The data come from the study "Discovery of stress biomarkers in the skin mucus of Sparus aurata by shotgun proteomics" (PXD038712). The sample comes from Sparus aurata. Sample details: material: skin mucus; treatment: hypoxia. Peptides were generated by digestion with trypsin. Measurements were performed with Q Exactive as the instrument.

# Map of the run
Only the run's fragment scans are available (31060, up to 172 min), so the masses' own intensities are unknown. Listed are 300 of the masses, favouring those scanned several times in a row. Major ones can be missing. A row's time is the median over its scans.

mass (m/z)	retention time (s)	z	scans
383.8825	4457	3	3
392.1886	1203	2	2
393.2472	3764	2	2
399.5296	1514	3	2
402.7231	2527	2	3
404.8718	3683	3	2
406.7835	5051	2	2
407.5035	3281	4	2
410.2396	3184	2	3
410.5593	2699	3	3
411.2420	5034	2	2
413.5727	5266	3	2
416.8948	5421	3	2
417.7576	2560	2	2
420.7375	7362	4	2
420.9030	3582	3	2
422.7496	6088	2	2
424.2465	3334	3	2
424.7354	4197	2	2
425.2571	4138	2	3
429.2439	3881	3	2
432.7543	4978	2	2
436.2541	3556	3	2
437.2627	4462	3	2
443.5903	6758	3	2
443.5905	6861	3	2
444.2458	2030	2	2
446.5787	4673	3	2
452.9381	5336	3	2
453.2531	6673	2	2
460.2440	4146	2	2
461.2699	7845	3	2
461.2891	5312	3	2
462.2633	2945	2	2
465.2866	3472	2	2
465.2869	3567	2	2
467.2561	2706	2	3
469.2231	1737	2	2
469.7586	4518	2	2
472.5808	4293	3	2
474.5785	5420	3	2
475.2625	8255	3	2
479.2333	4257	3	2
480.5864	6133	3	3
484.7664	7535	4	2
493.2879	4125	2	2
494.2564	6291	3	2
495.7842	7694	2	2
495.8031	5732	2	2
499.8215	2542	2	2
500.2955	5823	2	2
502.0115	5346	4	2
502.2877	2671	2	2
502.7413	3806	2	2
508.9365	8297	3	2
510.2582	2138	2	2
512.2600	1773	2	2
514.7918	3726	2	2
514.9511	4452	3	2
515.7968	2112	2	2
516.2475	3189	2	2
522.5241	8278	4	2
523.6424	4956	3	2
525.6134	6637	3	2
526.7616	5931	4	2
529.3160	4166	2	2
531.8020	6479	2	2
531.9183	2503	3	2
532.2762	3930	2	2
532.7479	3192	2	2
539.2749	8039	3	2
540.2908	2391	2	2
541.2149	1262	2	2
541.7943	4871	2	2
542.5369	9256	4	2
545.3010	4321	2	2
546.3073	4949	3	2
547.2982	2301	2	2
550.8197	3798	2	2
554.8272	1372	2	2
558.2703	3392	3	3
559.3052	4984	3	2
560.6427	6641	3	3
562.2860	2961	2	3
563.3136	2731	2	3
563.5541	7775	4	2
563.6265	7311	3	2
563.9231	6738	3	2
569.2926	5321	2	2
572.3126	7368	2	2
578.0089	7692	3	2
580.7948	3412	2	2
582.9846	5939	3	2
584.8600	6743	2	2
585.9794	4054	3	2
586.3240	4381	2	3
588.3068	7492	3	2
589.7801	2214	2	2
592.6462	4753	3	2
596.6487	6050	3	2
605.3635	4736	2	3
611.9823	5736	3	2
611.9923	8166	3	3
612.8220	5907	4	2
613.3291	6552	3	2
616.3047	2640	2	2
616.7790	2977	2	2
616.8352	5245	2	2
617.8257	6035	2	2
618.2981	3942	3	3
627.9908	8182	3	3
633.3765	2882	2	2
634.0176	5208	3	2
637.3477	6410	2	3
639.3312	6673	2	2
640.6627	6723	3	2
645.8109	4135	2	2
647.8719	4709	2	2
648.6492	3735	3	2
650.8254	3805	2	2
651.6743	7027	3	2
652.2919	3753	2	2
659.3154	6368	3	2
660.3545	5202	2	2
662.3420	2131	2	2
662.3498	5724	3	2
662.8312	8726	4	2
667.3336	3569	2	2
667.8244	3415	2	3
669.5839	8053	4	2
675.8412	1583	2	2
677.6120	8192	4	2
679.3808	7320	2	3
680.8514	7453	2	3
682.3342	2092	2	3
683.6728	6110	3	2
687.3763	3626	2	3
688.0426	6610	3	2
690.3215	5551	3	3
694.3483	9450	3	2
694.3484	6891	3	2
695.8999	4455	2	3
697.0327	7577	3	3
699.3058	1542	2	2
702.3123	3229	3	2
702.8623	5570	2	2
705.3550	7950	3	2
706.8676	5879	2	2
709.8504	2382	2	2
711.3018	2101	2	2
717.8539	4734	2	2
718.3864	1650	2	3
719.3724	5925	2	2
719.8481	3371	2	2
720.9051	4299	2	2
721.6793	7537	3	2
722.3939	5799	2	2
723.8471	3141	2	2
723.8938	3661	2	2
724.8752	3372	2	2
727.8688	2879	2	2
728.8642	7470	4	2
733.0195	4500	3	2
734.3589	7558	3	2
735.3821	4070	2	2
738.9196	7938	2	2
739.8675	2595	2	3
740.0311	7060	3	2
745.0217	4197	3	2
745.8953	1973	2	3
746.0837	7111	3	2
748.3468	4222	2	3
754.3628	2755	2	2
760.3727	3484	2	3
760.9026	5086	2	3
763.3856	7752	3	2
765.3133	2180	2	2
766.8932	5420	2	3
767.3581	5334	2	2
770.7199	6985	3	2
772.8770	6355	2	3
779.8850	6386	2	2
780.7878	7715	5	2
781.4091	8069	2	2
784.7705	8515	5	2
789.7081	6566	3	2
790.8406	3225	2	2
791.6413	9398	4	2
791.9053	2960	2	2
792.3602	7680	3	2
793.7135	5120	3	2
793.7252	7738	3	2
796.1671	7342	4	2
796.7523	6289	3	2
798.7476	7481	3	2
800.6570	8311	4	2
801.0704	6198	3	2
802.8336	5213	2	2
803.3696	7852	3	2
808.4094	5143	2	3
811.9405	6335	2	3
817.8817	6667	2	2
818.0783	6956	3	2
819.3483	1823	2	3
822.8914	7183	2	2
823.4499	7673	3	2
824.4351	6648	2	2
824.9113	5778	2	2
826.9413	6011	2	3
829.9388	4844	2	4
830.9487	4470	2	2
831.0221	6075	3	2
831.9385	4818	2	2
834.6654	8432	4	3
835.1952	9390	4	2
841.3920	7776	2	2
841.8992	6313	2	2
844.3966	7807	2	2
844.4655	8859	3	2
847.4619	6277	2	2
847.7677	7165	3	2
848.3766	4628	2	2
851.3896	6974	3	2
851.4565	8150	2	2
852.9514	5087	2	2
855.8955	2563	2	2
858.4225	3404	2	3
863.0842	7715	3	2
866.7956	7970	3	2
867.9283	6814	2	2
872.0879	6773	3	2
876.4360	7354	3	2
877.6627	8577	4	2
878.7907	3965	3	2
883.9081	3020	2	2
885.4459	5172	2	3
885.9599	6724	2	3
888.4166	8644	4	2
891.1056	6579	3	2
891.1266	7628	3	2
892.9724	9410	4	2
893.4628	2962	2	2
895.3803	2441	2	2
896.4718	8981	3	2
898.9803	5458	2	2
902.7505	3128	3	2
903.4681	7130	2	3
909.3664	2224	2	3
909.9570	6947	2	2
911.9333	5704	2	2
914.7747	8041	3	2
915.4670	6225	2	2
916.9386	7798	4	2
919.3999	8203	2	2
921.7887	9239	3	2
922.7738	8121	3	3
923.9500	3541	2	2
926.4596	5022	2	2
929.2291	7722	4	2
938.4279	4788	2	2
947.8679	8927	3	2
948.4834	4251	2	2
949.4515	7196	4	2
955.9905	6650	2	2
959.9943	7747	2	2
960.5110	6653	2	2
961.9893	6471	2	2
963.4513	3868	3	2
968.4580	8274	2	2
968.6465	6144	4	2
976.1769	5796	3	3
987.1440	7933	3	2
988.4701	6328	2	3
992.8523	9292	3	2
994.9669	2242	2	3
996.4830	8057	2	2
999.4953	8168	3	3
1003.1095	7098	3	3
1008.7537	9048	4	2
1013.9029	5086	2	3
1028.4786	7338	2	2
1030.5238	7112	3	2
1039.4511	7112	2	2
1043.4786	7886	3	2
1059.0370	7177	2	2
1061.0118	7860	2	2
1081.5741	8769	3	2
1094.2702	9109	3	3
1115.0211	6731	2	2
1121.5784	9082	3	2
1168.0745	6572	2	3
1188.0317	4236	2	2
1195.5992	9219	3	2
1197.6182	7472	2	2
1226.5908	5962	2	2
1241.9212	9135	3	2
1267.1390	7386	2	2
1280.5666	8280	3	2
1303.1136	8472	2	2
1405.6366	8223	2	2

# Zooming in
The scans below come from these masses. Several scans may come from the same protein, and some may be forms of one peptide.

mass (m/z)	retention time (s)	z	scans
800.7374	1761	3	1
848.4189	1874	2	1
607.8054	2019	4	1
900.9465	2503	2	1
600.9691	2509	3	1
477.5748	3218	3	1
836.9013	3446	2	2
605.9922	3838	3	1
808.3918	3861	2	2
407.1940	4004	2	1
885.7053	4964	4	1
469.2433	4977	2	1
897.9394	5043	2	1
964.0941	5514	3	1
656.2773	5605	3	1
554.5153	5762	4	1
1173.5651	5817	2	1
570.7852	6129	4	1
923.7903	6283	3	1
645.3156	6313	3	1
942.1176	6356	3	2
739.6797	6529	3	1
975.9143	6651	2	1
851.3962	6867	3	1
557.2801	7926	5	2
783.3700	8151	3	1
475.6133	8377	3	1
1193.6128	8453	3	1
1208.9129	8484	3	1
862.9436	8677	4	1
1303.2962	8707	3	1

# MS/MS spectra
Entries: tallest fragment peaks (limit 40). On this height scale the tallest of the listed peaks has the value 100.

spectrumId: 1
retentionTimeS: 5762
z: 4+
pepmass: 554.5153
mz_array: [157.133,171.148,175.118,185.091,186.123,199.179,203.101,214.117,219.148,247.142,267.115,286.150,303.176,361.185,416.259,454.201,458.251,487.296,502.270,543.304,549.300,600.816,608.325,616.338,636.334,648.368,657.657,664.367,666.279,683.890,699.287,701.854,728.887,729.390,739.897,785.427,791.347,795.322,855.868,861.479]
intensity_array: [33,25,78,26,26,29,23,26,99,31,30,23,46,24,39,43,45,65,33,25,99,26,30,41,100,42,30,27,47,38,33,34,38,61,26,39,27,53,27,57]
Annotated peaks: y1 at 175.118, y2 at 303.176, y3 at 416.259, y4 at 487.296, y5 at 616.338, y9++ at 543.304, y10++ at 600.816, y11++ at 636.334, y12++ at 701.854, y17+++ at 657.657, y2-NH3 at 286.150, b4-H2O at 454.201, b6-H2O at 666.279, b7-H2O at 795.322, b12-H2O++ at 699.287, b14-H2O++ at 791.347, b15-H2O++ at 855.868
Proposed peptide: EDARPDEMADRELAEALQR
Confidence: very strong, 99%

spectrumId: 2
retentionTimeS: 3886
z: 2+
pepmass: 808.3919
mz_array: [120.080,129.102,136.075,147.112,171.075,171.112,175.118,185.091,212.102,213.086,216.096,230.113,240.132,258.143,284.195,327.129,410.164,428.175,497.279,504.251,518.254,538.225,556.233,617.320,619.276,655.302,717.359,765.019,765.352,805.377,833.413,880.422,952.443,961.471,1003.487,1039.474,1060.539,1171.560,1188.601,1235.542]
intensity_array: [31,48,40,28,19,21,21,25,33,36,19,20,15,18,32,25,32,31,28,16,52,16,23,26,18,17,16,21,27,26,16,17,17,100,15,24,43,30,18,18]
Annotated peaks: y1 at 147.112, y4 at 518.254, y5 at 617.320, y7 at 833.413, y9 at 961.471, y10 at 1060.539, y11 at 1188.601, b2 at 213.086, b3 at 327.129, b4 at 428.175, b5 at 556.233, b6 at 655.302, y1-H2O at 129.102, y2-H2O at 258.143, y11-NH3 at 1171.560, b4-H2O at 410.164, b5-H2O at 538.225, b8-H2O at 765.352, a2 at 185.091, int PN at 212.102, int NT at 216.096, int TQ at 230.113
Proposed peptide: DPNTQVGACIVNQEK
Confidence: very strong, 99%

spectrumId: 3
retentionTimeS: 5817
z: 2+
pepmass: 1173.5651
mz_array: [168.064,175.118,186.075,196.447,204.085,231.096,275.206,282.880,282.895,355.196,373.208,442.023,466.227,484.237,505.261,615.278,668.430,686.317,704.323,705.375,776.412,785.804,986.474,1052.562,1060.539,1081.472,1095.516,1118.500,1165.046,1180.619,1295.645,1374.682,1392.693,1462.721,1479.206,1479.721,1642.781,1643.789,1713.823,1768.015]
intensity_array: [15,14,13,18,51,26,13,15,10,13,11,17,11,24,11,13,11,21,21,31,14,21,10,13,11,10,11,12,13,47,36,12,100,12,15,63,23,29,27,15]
Annotated peaks: y2 at 275.206, y4 at 505.261, y6 at 705.375, y7 at 776.412, y9 at 1052.562, y11 at 1180.619, y12 at 1295.645, y13 at 1392.693, y14 at 1479.721, y15 at 1642.781, y16 at 1713.823, b4 at 373.208, b7 at 704.323, y13-H2O at 1374.682, y14-NH3 at 1462.721, b4-H2O at 355.196, b5-H2O at 484.237, b6-H2O at 615.278, b7-H2O at 686.317, p-NH3++ at 1165.046, int TE at 231.096, y15 M+1 at 1643.789
Proposed peptide: GTITEMAYSPN[+0.9840]GAYLATVDDKK
Confidence: very strong, 99%

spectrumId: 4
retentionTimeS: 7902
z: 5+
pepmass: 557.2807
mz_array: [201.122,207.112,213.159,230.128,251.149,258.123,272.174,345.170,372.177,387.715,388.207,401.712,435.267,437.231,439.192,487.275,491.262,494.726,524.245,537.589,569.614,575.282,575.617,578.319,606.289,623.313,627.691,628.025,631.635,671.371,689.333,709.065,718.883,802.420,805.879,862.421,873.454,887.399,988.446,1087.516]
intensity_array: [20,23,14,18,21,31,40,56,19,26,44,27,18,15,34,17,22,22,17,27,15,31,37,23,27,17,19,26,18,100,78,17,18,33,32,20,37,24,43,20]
Annotated peaks: y4 at 491.262, y5 at 606.289, y6++ at 372.177, y8 at 887.399, y9 at 988.446, y9++ at 494.726, y10 at 1087.516, y15++ at 805.879, y15+++ at 537.589, y16++ at 862.421, y16+++ at 575.282, b2 at 251.149, b3 at 388.207, b4 at 487.275, b6 at 689.333, b6++ at 345.170, b7 at 802.420, b7++ at 401.712, b8 at 873.454, b8++ at 437.231, int VT at 201.122, int LV at 213.159, int AW-CO at 230.128, int AW at 258.123, int HVSD at 439.192, y16+++ M+1 at 575.617
Proposed peptide: LHHVSDLAWIDGHTLVTGSHDAC[+57.0215]IK
Confidence: very strong, 99%

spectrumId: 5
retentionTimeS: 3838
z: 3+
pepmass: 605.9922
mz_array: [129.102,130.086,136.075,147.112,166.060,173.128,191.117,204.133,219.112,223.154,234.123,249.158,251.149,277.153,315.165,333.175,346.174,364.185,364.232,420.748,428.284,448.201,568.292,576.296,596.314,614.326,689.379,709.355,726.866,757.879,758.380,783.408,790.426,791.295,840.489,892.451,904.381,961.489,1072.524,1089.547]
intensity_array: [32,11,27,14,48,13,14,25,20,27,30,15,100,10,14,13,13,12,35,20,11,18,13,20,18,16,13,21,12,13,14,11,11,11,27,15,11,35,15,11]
Annotated peaks: y1 at 147.112, y2 at 204.133, y3 at 333.175, y4 at 448.201, y5 at 576.296, y6 at 689.379, y7 at 790.426, y9 at 961.489, y10 at 1089.547, y13++ at 726.866, y14++ at 783.408, y15+++ at 568.292, b2 at 251.149, b3 at 364.232, b5 at 614.326, y1-H2O at 129.102, y1-NH3 at 130.086, y3-H2O at 315.165, y10-NH3 at 1072.524, b5-H2O at 596.314, a2 at 223.154, int LY-CO at 249.158, int LY at 277.153, int LYS-H2O at 346.174, int LYS at 364.185, immonium Y at 136.075
Proposed peptide: IHLYSIQGNTLKDEGK
Confidence: very strong, 99%

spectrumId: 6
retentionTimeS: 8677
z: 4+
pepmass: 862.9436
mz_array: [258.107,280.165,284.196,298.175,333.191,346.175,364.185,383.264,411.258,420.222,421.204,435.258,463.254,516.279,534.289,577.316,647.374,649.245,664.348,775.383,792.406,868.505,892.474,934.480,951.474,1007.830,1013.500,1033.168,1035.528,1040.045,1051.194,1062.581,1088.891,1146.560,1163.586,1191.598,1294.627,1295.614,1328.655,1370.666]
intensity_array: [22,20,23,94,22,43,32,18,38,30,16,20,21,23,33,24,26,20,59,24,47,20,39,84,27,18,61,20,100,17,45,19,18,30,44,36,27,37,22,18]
Annotated peaks: y2 at 333.191, y3 at 420.222, y10 at 1191.598, y11 at 1328.655, y18++ at 1040.045, y25+++ at 951.474, y26+++ at 1013.500, y27+++ at 1051.194, y28+++ at 1088.891, b3 at 298.175, b4 at 411.258, b12 at 1370.666, b23++ at 1294.627, y4-NH3 at 516.279, b3-H2O at 280.165, a4 at 383.264, int LAV at 284.196
Proposed peptide: SPLLWDTSRQDAPLAVLEQHSDQLQSLSWK
Confidence: weak, 40%
Other candidates: none of these (weak, 60%)

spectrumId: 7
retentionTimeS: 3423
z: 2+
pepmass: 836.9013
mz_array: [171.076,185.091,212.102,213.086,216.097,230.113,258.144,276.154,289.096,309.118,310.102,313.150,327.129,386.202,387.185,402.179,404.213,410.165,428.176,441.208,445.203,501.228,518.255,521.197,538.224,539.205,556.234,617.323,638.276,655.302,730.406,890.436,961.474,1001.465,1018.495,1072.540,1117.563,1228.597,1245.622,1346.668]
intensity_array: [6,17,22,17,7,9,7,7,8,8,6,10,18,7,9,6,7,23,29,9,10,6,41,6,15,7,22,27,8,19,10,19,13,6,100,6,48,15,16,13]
Relative to scan 2, the neutral mass is about 57.02 Da heavier. Shared peaks include scan 2's b2, b3, b4, b5, b6, y4 and y5. Moved by the same mass: that scan's y7 to 890.436, y9 to 1018.495, y10 to 1117.563, y11 to 1245.622.
Annotated peaks: y2 at 276.154, y3 at 404.213, y4 at 518.255, y5 at 617.323, y6 at 730.406, y7 at 890.436, y8 at 961.474, y9 at 1018.495, y10 at 1117.563, y11 at 1245.622, y12 at 1346.668, b2 at 213.086, b3 at 327.129, b4 at 428.176, b5 at 556.234, b6 at 655.302, y2-H2O at 258.144, y3-H2O at 386.202, y3-NH3 at 387.185, y4-NH3 at 501.228, y9-NH3 at 1001.465, y11-NH3 at 1228.597, b3-H2O at 309.118, b3-NH3 at 310.102, b4-H2O at 410.165, b5-H2O at 538.224, b5-NH3 at 539.205, b6-NH3 at 638.276, a2 at 185.091, int PN at 212.102, int NT at 216.097, int TQ at 230.113, int GAC[+57.0215] at 289.096, int PNT at 313.150, int GAC[+57.0215]I at 402.179, int PNTQ at 441.208
Proposed peptide: DPNTQVGAC[+57.0215]IVNQEK
Confidence: very strong, 99%

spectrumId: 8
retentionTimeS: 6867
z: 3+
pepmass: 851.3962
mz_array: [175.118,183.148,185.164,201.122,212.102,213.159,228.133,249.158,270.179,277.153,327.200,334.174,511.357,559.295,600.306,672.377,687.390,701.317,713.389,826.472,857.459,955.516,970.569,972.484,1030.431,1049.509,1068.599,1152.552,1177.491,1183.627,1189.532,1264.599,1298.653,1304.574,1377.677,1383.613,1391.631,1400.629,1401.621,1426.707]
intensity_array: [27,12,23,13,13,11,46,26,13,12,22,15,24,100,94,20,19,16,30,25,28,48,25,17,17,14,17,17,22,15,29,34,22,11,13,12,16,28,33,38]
Annotated peaks: y1 at 175.118, y4 at 559.295, y5 at 672.377, y7 at 857.459, y8 at 972.484, y10 at 1189.532, y12 at 1400.629, b5 at 511.357, b10 at 1152.552, y12-NH3 at 1383.613, int GIG at 228.133, int IVG at 270.179, int VGIG at 327.200, y12 M+1 at 1401.621
Proposed peptide: KIVGIGYNC[+57.0215]M[+15.9949]PNGC[+57.0215]DGQLPWTR
Confidence: strong, 90%
Apparently also in the isolation window: IYGADDIELLPEAQR, charge 2, m/z 851.93; its peaks: b2 at 277.153, b3 at 334.174, y5 at 600.306, y6 at 713.389, y7 at 826.472, y8 at 955.516, y9 at 1068.599, y10 at 1183.627, y11 at 1298.653, y13 at 1426.707

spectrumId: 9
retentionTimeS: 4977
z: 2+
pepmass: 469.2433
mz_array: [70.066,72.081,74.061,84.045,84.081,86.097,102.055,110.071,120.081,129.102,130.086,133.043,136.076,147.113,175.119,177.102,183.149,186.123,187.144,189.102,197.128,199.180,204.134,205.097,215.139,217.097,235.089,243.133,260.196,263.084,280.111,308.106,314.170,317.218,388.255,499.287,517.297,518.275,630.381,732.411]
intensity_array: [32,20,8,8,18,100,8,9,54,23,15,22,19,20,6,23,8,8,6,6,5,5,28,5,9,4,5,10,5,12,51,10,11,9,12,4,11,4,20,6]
Annotated peaks: y1 at 147.113, y2 at 204.134, y3 at 317.218, y4 at 388.255, y5 at 517.297, y6 at 630.381, b2 at 308.106, y1-H2O at 129.102, y1-NH3 at 130.086, y2-H2O at 186.123, y5-H2O at 499.287, a1 at 133.043, a2 at 280.111, int LE-CO at 215.139, int LE at 243.133, int LEA at 314.170, immonium E-H2O at 84.045, immonium K-NH3 at 84.081, immonium L/I at 86.097, immonium E at 102.055, immonium F at 120.081
Proposed peptide: C[+57.0215]FLEALGK
Confidence: very strong, 99%

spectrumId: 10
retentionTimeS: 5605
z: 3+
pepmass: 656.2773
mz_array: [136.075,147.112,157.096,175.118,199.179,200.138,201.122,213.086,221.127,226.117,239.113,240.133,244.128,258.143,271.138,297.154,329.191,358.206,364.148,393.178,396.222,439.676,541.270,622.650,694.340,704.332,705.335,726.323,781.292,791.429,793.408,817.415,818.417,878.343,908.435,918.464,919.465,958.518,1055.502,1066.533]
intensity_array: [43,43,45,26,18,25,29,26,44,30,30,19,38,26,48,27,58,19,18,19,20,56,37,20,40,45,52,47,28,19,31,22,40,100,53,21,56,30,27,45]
Annotated peaks: y1 at 147.112, y6 at 781.292, y7 at 878.343, y7++ at 439.676, y2-H2O at 200.138, y2-NH3 at 201.122, immonium Y at 136.075
Proposed peptide: GC[+57.0215]TM[+15.9949]YVTLFPC[+57.0215]NEC[+57.0215]AK
Confidence: weak, 60%
Other candidates: none of these (weak, 40%)
Apparently also in the isolation window: GVTFDVTTVDMK, charge 2, m/z 656.83; its peaks: b2 at 157.096, b3 at 258.143, y3 at 393.178, y6 at 694.340, y7 at 793.408, y8 at 908.435, y9 at 1055.502

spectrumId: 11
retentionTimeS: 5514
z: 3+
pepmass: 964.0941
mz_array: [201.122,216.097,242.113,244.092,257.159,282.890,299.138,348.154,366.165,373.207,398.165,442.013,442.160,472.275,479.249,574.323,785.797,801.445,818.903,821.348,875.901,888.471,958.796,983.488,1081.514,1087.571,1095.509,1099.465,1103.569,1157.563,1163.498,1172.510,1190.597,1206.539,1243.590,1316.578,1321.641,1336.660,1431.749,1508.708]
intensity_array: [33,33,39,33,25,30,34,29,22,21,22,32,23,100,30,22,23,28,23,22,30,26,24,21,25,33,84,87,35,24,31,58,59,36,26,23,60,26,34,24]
Annotated peaks: y4 at 472.275, y8 at 801.445, y9 at 888.471, y11 at 1103.569, y12 at 1190.597, y13 at 1321.641, y16++ at 875.901, y21++ at 1172.510, y21-H2O++ at 1163.498, b3-H2O at 242.113
Proposed peptide: ATSSSLFSDDEDQWMSSQSSGGKPEVK
Confidence: strong, 90%

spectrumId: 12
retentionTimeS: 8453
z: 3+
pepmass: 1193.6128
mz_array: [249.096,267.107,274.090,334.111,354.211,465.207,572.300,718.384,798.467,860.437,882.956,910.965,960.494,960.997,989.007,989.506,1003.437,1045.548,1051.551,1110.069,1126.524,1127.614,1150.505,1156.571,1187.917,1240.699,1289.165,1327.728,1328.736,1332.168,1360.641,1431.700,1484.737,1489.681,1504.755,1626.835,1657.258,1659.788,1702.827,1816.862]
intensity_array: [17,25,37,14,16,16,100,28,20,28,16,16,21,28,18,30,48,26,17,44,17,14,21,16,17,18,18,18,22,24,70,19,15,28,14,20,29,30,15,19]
Annotated peaks: y9 at 1003.437, y10 at 1150.505, y12 at 1360.641, y13 at 1489.681, y15 at 1659.788, y21++ at 1126.524, b6 at 718.384, b10 at 1127.614, b11 at 1240.699, b12 at 1327.728, b15 at 1626.835, b17++ at 910.965, b18++ at 960.494, b19++ at 989.007, b20++ at 1045.548, b21++ at 1110.069, b32++ at 1702.827, p-NH3+++ at 1187.917, b18++ M+1 at 960.997, b19++ M+1 at 989.506, b12 M+1 at 1328.736
Proposed peptide: GIYLRDPAQILSPSDHGVGIEPIFPENTGNSER
Confidence: strong, 90%

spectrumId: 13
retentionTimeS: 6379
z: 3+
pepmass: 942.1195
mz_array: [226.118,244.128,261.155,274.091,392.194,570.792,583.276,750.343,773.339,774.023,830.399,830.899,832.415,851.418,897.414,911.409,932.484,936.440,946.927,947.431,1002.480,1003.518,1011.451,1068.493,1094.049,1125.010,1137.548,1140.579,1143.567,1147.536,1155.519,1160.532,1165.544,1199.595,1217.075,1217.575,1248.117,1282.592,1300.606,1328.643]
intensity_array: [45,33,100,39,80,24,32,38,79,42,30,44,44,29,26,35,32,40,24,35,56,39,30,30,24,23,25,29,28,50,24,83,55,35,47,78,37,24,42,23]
Annotated peaks: y2 at 261.155, y3 at 392.194, y8 at 932.484, y9 at 1003.518, y10 at 1140.579, y10++ at 570.792, y11 at 1300.606, y14++ at 830.399, b7 at 773.339, b9 at 1002.480, b10 at 1165.544, b10++ at 583.276, b15++ at 911.409, b16++ at 946.927, b17++ at 1011.451, b19++ at 1125.010, b20++ at 1160.532, b21++ at 1217.075, b22++ at 1282.592, y2-NH3 at 244.128, b10-H2O at 1147.536, a10 at 1137.548, p-NH3+++ at 936.440, y14++ M+1 at 830.899, b16++ M+1 at 947.431, b21++ M+1 at 1217.575
Proposed peptide: SADDRLDTKYPYVC[+57.0215]HAELNAIMNK
Confidence: very strong, 99%

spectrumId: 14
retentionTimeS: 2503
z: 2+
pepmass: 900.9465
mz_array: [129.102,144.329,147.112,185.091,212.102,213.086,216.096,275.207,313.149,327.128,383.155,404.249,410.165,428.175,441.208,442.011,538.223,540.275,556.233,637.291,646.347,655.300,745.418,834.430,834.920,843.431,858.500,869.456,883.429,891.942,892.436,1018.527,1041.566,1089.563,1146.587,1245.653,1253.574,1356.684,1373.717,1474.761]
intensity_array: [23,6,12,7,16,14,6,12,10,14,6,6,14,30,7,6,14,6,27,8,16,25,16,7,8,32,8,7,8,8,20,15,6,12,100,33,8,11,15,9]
Relative to scan 7, the neutral mass is about 128.09 Da heavier. Shared peaks include that scan's b2, b3, b4, b5 and b6. Shifted by that mass: scan 7's y2 to 404.249 (y3 here), y4 to 646.347 (y5 here), y5 to 745.418 (y6 here), y6 to 858.500 (y7 here), y7 to 1018.527 (y8 here).
Annotated peaks: y1 at 147.112, y2 at 275.207, y3 at 404.249, y5 at 646.347, y6 at 745.418, y7 at 858.500, y8 at 1018.527, y9 at 1089.563, y10 at 1146.587, y11 at 1245.653, y12 at 1373.717, y13 at 1474.761, y15++ at 843.431, b2 at 213.086, b3 at 327.128, b4 at 428.175, b5 at 556.233, b6 at 655.300, y1-H2O at 129.102, y12-NH3 at 1356.684, y15-H2O++ at 834.430, y15-NH3++ at 834.920, b4-H2O at 410.165, b5-H2O at 538.223, b6-H2O at 637.291, a2 at 185.091, p-H2O++ at 891.942, p-NH3++ at 892.436, int PN at 212.102, int NT at 216.096, int PNT at 313.149, int PNTQ at 441.208, int PNTQV at 540.275
Proposed peptide: DPNTQVGAC[+57.0215]IVNQEKK
Confidence: very strong, 99%

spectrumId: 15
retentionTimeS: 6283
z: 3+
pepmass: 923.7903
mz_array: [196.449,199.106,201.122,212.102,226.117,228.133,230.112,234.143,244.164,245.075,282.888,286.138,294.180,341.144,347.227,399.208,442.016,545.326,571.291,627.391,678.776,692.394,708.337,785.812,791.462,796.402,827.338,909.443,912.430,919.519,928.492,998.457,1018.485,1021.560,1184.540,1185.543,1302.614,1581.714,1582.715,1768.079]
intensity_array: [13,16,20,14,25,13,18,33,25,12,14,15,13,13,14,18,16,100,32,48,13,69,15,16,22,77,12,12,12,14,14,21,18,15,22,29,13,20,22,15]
Annotated peaks: y2 at 234.143, y3 at 347.227, y5 at 545.326, y6 at 692.394, y7 at 791.462, y8 at 919.519, y14 at 1581.714, b2 at 230.112, y16-H2O++ at 912.430, b2-H2O at 212.102, b3-NH3 at 341.144, b9-NH3 at 909.443, int PT at 199.106, int IS at 201.122, int PQ at 226.117, int QV at 228.133, int DE at 245.075, y14 M+1 at 1582.715
Proposed peptide: QTQKPQTGGLFSDDEDTQVFPTISK via the M+2 peak
Confidence: strong, 90%

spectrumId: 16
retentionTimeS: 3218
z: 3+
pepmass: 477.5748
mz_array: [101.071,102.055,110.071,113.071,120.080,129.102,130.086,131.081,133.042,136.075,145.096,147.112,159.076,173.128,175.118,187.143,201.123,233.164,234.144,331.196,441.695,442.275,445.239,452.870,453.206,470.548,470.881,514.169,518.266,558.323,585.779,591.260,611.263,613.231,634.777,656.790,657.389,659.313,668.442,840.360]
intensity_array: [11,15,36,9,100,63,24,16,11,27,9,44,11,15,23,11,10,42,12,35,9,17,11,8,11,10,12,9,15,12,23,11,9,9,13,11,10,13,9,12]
Annotated peaks: y1 at 147.112, y2 at 234.144, y3 at 331.196, y4 at 445.239, y5 at 558.323, y6 at 657.389, y10++ at 585.779, y11++ at 659.313, y1-H2O at 129.102, y1-NH3 at 130.086, a2 at 233.164, int SEC[+57.0215]H at 514.169, immonium E at 102.055, immonium H at 110.071, immonium F at 120.080, immonium C(cam) at 133.042
Proposed peptide: LFSEC[+57.0215]HVINPSK
Confidence: very strong, 99%

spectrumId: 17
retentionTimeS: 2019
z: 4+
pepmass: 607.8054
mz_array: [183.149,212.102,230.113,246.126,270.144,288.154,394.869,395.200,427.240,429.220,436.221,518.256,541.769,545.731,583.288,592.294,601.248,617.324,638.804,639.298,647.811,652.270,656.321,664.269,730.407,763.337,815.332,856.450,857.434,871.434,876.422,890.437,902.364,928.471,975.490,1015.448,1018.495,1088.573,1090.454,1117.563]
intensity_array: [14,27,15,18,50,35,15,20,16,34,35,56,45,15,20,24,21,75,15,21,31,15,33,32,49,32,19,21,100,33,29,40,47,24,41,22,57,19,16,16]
Against scan 7, this peptide measures about 755.40 Da heavier. The peaks in common include scan 7's y4, y5, y6, y7, y9 and y10.
Annotated peaks: y4 at 518.256, y5 at 617.324, y6 at 730.407, y7 at 890.437, y9 at 1018.495, y10 at 1117.563, b4 at 427.240, b8 at 871.434, b8++ at 436.221, b10++ at 541.769, b11++ at 592.294, b11+++ at 395.200, b12++ at 656.321, b11-H2O++ at 583.288, b12-NH3++ at 647.811, int PN at 212.102, int TQ at 230.113
Proposed peptide: RAAQNSKDPNTQVGAC[+57.0215]IVNQEK
Confidence: strong, 90%
Apparently also in the isolation window: TPLSYSC[+57.0215]ETR, charge 2, m/z 607.28; its peaks: y5 at 652.270, y6 at 815.332, y7 at 902.364, y8 at 1015.448

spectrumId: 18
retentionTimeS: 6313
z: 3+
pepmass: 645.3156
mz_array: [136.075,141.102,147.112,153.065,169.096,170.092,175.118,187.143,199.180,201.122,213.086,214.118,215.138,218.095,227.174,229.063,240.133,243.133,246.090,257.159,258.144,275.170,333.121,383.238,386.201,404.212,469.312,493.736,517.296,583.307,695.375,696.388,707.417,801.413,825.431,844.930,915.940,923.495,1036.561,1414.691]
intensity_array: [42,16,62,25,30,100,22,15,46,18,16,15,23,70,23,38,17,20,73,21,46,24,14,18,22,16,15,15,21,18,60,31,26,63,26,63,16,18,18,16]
Annotated peaks: y1 at 147.112, y2 at 275.170, y3 at 404.212, y4 at 517.296, y11++ at 695.375, y13++ at 801.413, y14++ at 844.930, b2 at 246.090, b3 at 333.121, y2-H2O at 257.159, y2-NH3 at 258.144, y3-H2O at 386.201, b2-NH3 at 229.063, a2 at 218.095, int PD at 213.086, int NV at 214.118, int LE-CO at 215.138, int LE at 243.133
Proposed peptide: NMSPDLRQDFNVLEQK
Confidence: strong, 90%

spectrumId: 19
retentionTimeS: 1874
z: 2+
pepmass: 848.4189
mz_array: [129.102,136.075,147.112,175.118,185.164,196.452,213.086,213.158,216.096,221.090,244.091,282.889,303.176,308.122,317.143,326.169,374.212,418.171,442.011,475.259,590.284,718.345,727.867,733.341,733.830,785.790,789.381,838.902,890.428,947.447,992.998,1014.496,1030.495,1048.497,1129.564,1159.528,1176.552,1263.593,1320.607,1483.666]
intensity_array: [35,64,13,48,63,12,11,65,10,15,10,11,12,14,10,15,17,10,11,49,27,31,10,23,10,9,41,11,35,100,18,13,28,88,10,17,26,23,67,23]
Annotated peaks: y1 at 175.118, y2 at 303.176, y3 at 374.212, y4 at 475.259, y5 at 590.284, y6 at 718.345, y7 at 789.381, y8 at 890.428, y9 at 947.447, y10 at 1048.497, y11 at 1176.552, y12 at 1263.593, y13 at 1320.607, y14 at 1483.666, b2 at 213.158, y11-NH3 at 1159.528, y14-NH3++ at 733.830, a2 at 185.164, int SQ at 216.096, int YG at 221.090, int QD at 244.091, int YGS at 308.122, int SQT at 317.143, immonium Y at 136.075
Proposed peptide: VLYGSQTGTAQDTAQR
Confidence: very strong, 99%

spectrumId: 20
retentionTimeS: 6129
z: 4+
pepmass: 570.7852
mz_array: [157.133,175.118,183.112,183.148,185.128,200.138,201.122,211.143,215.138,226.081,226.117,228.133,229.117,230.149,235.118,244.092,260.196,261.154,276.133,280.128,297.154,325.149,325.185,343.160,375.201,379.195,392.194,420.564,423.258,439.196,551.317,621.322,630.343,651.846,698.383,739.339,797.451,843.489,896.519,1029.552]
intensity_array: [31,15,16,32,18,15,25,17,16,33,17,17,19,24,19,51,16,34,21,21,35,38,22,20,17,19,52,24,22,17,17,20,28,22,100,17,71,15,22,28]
Compared with scan 13, the neutral mass is about 544.22 Da lighter. Shared peaks include scan 13's y2 and y3. Shifted by that mass, divided by the ion's charge: that scan's b7 to 229.117 (b2 here), b10 to 621.322 (b5 here), b17++ to 739.339 (b12++ here).
Annotated peaks: y2 at 261.154, y3 at 392.194, b2 at 229.117, b5 at 621.322, b12++ at 739.339, a2 at 201.122
Proposed peptide: LDTKYPYVC[+57.0215]HAELNAIMNK
Confidence: strong, 90%

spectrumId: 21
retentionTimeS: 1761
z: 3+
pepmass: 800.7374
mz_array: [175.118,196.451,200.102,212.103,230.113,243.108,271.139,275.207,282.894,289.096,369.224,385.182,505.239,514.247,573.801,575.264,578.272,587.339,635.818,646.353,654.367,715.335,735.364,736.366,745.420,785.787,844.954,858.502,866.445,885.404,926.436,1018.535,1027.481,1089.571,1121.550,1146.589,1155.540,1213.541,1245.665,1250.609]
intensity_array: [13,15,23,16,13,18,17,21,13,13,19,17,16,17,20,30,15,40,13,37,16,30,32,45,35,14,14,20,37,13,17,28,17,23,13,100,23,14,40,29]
Compared with scan 14, the neutral mass is about 599.31 Da heavier. Shared peaks include that scan's y2, y5, y6, y7, y8, y9, y10 and y11. Shifted by that mass: scan 14's b3 to 926.436 (b9 here), b4 to 1027.481 (b10 here), b5 to 1155.540 (b11 here).
Annotated peaks: y2 at 275.207, y5 at 646.353, y6 at 745.420, y7 at 858.502, y8 at 1018.535, y9 at 1089.571, y10 at 1146.589, y10++ at 573.801, y11 at 1245.665, b3 at 271.139, b4 at 385.182, b7 at 715.335, b9 at 926.436, b10 at 1027.481, b10++ at 514.247, b11 at 1155.540, b11++ at 578.272, b10-H2O++ at 505.239, int AQ at 200.102, int PN at 212.103, int TQ at 230.113, int QN at 243.108, int GAC[+57.0215] at 289.096
Proposed peptide: AAQNSKDPNTQVGAC[+57.0215]IVNQEKK
Confidence: very strong, 99%

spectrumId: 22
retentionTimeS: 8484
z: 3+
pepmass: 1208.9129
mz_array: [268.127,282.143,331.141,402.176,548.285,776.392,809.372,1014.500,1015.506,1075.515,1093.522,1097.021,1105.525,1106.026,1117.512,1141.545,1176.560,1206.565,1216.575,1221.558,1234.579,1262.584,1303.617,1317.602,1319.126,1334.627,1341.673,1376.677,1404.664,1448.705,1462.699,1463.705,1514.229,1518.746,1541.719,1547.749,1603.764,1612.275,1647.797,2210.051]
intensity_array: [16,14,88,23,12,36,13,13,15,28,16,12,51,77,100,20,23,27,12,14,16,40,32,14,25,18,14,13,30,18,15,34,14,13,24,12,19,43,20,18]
Annotated peaks: y4 at 548.285, y6 at 776.392, y9 at 1117.512, y10 at 1216.575, y11 at 1303.617, y12 at 1404.664, y13 at 1541.719, y19 at 2210.051, y19++ at 1105.525, y21++ at 1176.560, y23++ at 1262.584, y24++ at 1319.126, y27++ at 1462.699, y30++ at 1612.275, y31++ at 1647.797, b3 at 331.141, b4 at 402.176, y19-NH3++ at 1097.021, y30-NH3++ at 1603.764, y19++ M+1 at 1106.026
Proposed peptide: AC[+57.0215]VAPTTSSLLGDAAPC[+57.0215]LGQLHTSVPEDVEMLER
Confidence: strong, 90%

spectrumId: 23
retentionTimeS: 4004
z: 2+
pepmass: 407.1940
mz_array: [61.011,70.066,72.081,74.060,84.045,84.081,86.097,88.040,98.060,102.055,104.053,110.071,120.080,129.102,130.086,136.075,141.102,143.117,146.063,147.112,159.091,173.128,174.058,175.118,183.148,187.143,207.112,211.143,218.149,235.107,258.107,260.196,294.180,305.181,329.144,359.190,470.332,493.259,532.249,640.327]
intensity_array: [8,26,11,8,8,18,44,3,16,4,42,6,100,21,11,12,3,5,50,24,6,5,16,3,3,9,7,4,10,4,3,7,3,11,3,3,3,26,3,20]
Annotated peaks: y1 at 147.112, y2 at 218.149, y3 at 305.181, y5 at 493.259, y6 at 640.327, b1 at 174.058, y1-H2O at 129.102, y1-NH3 at 130.086, a1 at 146.063, int FS-CO at 207.112, int FS at 235.107, immonium T at 74.060, immonium K-NH3 at 84.081, immonium M at 104.053, immonium F at 120.080
Proposed peptide: [+42.0106]-MFSTSAK
Confidence: very strong, 99%

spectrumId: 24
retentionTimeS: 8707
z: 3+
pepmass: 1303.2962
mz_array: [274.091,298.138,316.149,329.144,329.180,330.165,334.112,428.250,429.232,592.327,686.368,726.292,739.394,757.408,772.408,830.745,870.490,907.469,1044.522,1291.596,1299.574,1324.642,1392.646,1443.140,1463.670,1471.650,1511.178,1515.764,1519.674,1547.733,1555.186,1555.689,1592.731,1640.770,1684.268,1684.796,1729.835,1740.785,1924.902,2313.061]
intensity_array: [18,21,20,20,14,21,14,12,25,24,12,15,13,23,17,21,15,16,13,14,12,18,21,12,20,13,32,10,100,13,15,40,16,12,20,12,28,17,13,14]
Annotated peaks: y6 at 592.327, y9 at 907.469, y10 at 1044.522, y12 at 1291.596, y13 at 1392.646, y14 at 1463.670, y21 at 2313.061, y28++ at 1519.674, y29++ at 1555.186, b3 at 316.149, b4 at 429.232, b7 at 686.368, b9 at 870.490, b3-H2O at 298.138, int SGLA at 329.180, int SEL at 330.165, y29++ M+1 at 1555.689
Proposed peptide: VSELISGLAPGPEEESPYEALFEATSC[+57.0215]HSLDSLTSGK
Confidence: strong, 90%

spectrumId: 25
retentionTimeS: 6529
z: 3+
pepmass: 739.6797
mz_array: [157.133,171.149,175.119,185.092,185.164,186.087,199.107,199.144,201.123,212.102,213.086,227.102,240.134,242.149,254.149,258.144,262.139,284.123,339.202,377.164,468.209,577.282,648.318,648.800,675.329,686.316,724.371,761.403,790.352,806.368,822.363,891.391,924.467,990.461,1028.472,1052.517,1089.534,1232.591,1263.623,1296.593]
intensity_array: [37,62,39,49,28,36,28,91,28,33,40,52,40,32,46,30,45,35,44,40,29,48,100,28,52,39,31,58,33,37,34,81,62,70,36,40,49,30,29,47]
Annotated peaks: y2 at 262.139, y3 at 377.164, y5 at 577.282, y6 at 648.318, y7 at 761.403, y8 at 924.467, y10 at 1052.517, y12 at 1263.623, b3-H2O at 254.149, b7-H2O at 686.316
Proposed peptide: GTITEMAYSPNGAYLATVDDK
Confidence: strong, 90%

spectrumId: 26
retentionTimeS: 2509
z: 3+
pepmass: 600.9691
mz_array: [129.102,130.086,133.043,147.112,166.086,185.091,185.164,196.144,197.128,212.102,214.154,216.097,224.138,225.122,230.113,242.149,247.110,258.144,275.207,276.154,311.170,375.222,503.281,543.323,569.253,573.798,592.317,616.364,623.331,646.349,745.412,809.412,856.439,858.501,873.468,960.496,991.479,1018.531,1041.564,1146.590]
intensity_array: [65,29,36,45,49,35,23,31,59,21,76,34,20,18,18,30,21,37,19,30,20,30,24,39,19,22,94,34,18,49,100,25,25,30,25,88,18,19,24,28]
Same neutral mass as scan 14, at another charge and at about the same time. Shared peaks include scan 14's y1, y2, y5, y6, y7, y8 and y10.
Annotated peaks: y1 at 147.112, y2 at 275.207, y5 at 646.349, y6 at 745.412, y7 at 858.501, y8 at 1018.531, y10 at 1146.590, y10++ at 573.798, y11++ at 623.331, y1-H2O at 129.102, y1-NH3 at 130.086, y4-NH3++ at 258.144, a2 at 185.091, immonium C(cam) at 133.043
Proposed peptide: DPNTQVGAC[+57.0215]IVNQEKK
Confidence: very strong, 99%
Apparently also in the isolation window: QLSQELQVEK, charge 2, m/z 601.33; its peaks: b2 at 242.149, y2 at 276.154, y3 at 375.222, y4 at 503.281, y5 at 616.364, y7 at 873.468, y8 at 960.496

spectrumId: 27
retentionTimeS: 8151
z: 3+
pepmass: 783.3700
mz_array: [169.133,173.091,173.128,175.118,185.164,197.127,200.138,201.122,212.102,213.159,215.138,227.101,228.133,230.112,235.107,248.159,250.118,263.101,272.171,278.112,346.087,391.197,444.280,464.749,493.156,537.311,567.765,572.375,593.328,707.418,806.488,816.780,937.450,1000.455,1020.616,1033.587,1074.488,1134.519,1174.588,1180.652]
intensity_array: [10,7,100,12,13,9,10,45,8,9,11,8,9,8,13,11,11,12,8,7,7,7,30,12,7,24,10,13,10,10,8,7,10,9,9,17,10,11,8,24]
Annotated peaks: y2 at 248.159, y4 at 444.280, y5 at 572.375, y10 at 1033.587, y11 at 1180.652, y18++ at 1000.455, b2 at 201.122, a2 at 173.128, int PV-CO at 169.133, int PV at 197.127, int FS at 235.107, int FD at 263.101, int DDD at 346.087, int FDDD at 493.156
Proposed peptide: SIFDDDMDDIFSSSTVKPVTK via the M+1 peak
Confidence: strong, 90%

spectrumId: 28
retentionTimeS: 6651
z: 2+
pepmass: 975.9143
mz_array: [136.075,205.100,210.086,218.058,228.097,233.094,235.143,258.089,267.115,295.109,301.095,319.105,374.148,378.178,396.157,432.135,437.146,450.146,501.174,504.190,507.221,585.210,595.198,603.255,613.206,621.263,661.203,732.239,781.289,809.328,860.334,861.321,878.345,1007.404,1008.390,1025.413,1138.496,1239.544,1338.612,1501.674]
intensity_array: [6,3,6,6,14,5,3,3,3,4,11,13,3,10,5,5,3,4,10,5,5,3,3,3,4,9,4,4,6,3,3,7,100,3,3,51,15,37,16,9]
Annotated peaks: y3 at 378.178, y4 at 507.221, y5 at 621.263, y6 at 781.289, y7 at 878.345, y8 at 1025.413, y9 at 1138.496, y10 at 1239.544, y11 at 1338.612, y12 at 1501.674, b2 at 218.058, b3 at 319.105, b4 at 450.146, b5 at 613.206, y5-H2O at 603.255, y7-H2O at 860.334, y7-NH3 at 861.321, y8-H2O at 1007.404, y8-NH3 at 1008.390, b3-H2O at 301.095, b4-H2O at 432.135, b5-H2O at 595.198, a5 at 585.210, int TM-CO at 205.100, int TM at 233.094, int PC[+57.0215] at 258.089, int MY-CO at 267.115, int MY at 295.109, int TMY at 396.157, int PC[+57.0215]NE at 501.174, int PC[+57.0215]NEC[+57.0215] at 661.203, int PC[+57.0215]NEC[+57.0215]A at 732.239, immonium Y at 136.075
Proposed peptide: GC[+57.0215]TMYVTLFPC[+57.0215]NEC[+57.0215]AK
Confidence: very strong, 99%

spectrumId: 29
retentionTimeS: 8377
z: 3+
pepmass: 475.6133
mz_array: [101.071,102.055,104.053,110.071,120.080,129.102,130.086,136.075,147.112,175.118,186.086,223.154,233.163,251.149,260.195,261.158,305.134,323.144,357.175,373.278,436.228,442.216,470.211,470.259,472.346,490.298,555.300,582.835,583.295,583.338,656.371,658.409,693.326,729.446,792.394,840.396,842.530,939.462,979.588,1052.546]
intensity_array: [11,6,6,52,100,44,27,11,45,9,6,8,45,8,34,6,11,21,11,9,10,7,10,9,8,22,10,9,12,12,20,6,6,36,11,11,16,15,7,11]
Annotated peaks: y1 at 147.112, y2 at 260.195, y3 at 373.278, y4 at 472.346, y6 at 658.409, y7 at 729.446, y8 at 842.530, y9 at 979.588, y9++ at 490.298, y11++ at 582.835, y12++ at 656.371, b2 at 261.158, b5 at 583.295, b10 at 1052.546, y1-H2O at 129.102, y1-NH3 at 130.086, a2 at 233.163, a5 at 555.300, int GQ at 186.086, int HI-CO at 223.154, int HI at 251.149, int GQH at 323.144, int AADV at 357.175, int GQHI at 436.228, int FGQH at 470.211, immonium Q at 101.071, immonium H at 110.071, immonium F at 120.080, y11++ M+1 at 583.338
Proposed peptide: LFGQHIAADVILK
Confidence: very strong, 99%

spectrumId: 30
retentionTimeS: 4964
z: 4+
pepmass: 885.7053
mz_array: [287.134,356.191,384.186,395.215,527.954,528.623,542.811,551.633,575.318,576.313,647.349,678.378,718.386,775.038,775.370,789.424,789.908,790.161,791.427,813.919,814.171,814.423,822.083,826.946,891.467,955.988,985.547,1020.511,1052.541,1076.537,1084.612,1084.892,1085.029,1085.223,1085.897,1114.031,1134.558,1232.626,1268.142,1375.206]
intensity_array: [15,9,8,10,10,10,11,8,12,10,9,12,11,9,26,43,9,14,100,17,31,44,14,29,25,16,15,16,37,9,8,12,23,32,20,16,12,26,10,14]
Annotated peaks: y13++ at 678.378, y15++ at 791.427, y15+++ at 527.954, y16++ at 826.946, y16+++ at 551.633, y17++ at 891.467, y18++ at 955.988, y19++ at 1020.511, y20++ at 1085.029, y21++ at 1134.558, y23++ at 1232.626, y23+++ at 822.083, y24++ at 1268.142, y32+++ at 1052.541, y33+++ at 1084.892, b4 at 287.134, b5 at 384.186, a5 at 356.191, y33+++ M+1 at 1085.223
Proposed peptide: SGAAPPPAAAAAAAPVVEEEEAPESKPAGVYRPPGAR via the M+1 peak
Confidence: strong, 90%

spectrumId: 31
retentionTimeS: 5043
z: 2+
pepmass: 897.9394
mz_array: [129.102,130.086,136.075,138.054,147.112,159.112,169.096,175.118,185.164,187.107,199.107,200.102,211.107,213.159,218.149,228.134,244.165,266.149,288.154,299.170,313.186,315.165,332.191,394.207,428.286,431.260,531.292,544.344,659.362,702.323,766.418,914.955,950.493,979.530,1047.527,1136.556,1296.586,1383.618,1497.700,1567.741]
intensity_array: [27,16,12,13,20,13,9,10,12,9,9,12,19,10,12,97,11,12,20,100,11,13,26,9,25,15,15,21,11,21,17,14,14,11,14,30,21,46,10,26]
Annotated peaks: y1 at 175.118, y11 at 1296.586, y12 at 1383.618, b3 at 299.170, int ISS at 288.154
Proposed peptide: ANIISSC[+57.0215]SPM[+15.9949]TLLSER
Confidence: strong, 90%

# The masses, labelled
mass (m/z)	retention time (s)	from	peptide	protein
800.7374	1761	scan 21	AAQNSKDPNTQVGAC[+57.0215]IVNQEKK	Deoxycytidylate deaminase (A0A671W2G8)
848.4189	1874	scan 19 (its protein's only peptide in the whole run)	VLYGSQTGTAQDTAQR	NDOR1 (rests on one peptide)
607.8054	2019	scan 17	RAAQNSKDPNTQVGAC[+57.0215]IVNQEK	Deoxycytidylate deaminase (A0A671W2G8)
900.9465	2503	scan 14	DPNTQVGAC[+57.0215]IVNQEKK	Deoxycytidylate deaminase (A0A671W2G8)
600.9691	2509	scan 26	DPNTQVGAC[+57.0215]IVNQEKK	Deoxycytidylate deaminase (A0A671W2G8)
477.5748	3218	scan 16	LFSEC[+57.0215]HVINPSK	ARIH1
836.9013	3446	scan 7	DPNTQVGAC[+57.0215]IVNQEK	Deoxycytidylate deaminase (A0A671W2G8)
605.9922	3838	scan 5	IHLYSIQGNTLKDEGK	WDR1
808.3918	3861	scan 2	DPNTQVGACIVNQEK	Deoxycytidylate deaminase (A0A671W2G8)
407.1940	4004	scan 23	[+42.0106]-MFSTSAK	RPS7
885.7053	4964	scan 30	SGAAPPPAAAAAAAPVVEEEEAPESKPAGVYRPPGAR via the M+1 peak	CDV3
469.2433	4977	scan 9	C[+57.0215]FLEALGK	5'-nucleotidase, cytosolic IB b (A0A671Y2P5)
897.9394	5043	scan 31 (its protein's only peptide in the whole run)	ANIISSC[+57.0215]SPM[+15.9949]TLLSER	DAPK1 (rests on one peptide)
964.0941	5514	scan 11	ATSSSLFSDDEDQWMSSQSSGGKPEVK	washc2c
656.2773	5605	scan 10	GC[+57.0215]TM[+15.9949]YVTLFPC[+57.0215]NEC[+57.0215]AK (uncertain)	Deoxycytidylate deaminase (A0A671W2G8), if the peptide is right
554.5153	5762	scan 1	EDARPDEMADRELAEALQR	DDI2
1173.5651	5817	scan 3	GTITEMAYSPN[+0.9840]GAYLATVDDKK	WDR1
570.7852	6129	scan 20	LDTKYPYVC[+57.0215]HAELNAIMNK	Deoxycytidylate deaminase (A0A671W2G8)
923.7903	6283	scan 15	QTQKPQTGGLFSDDEDTQVFPTISK via the M+2 peak	washc2c
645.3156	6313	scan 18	NMSPDLRQDFNVLEQK	ADD3
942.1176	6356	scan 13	SADDRLDTKYPYVC[+57.0215]HAELNAIMNK	Deoxycytidylate deaminase (A0A671W2G8)
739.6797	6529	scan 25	GTITEMAYSPNGAYLATVDDK	WDR1
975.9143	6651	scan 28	GC[+57.0215]TMYVTLFPC[+57.0215]NEC[+57.0215]AK	Deoxycytidylate deaminase (A0A671W2G8)
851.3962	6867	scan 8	KIVGIGYNC[+57.0215]M[+15.9949]PNGC[+57.0215]DGQLPWTR	Deoxycytidylate deaminase (A0A671W2G8)
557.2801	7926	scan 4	LHHVSDLAWIDGHTLVTGSHDAC[+57.0215]IK	WDR1
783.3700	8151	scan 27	SIFDDDMDDIFSSSTVKPVTK via the M+1 peak	washc2c
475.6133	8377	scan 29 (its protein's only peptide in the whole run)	LFGQHIAADVILK	Torsin family 1 (A0A671WHY6) (rests on one peptide)
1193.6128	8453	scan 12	GIYLRDPAQILSPSDHGVGIEPIFPENTGNSER	TPP2
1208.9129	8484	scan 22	AC[+57.0215]VAPTTSSLLGDAAPC[+57.0215]LGQLHTSVPEDVEMLER	hdac10
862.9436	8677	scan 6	SPLLWDTSRQDAPLAVLEQHSDQLQSLSWK (only a guess)	-
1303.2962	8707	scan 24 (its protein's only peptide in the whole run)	VSELISGLAPGPEEESPYEALFEATSC[+57.0215]HSLDSLTSGK	ANKS1A (rests on one peptide)

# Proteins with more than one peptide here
- Scans 2, 7, 8, 13, 14, 17, 20, 21, 26 and 28: 8 peptides of Deoxycytidylate deaminase (LOC115581070, A0A671W2G8). These scans cover residues 10-77 and 84-99 of its 141 residues. Scan 10 may belong here too.
- Scans 3, 4, 5 and 25: 4 peptides of WD repeat domain 1 (WDR1, A0A671UFW9). These scans cover residues 469-484, 490-511 and 572-596 of its 602 residues.
- Scans 11, 15 and 27: 3 peptides of WASH complex subunit 2-like (washc2c, A0A671YUX0). These scans cover residues 1893-1917, 1970-1996 and 2699-2719 of its 2753 residues.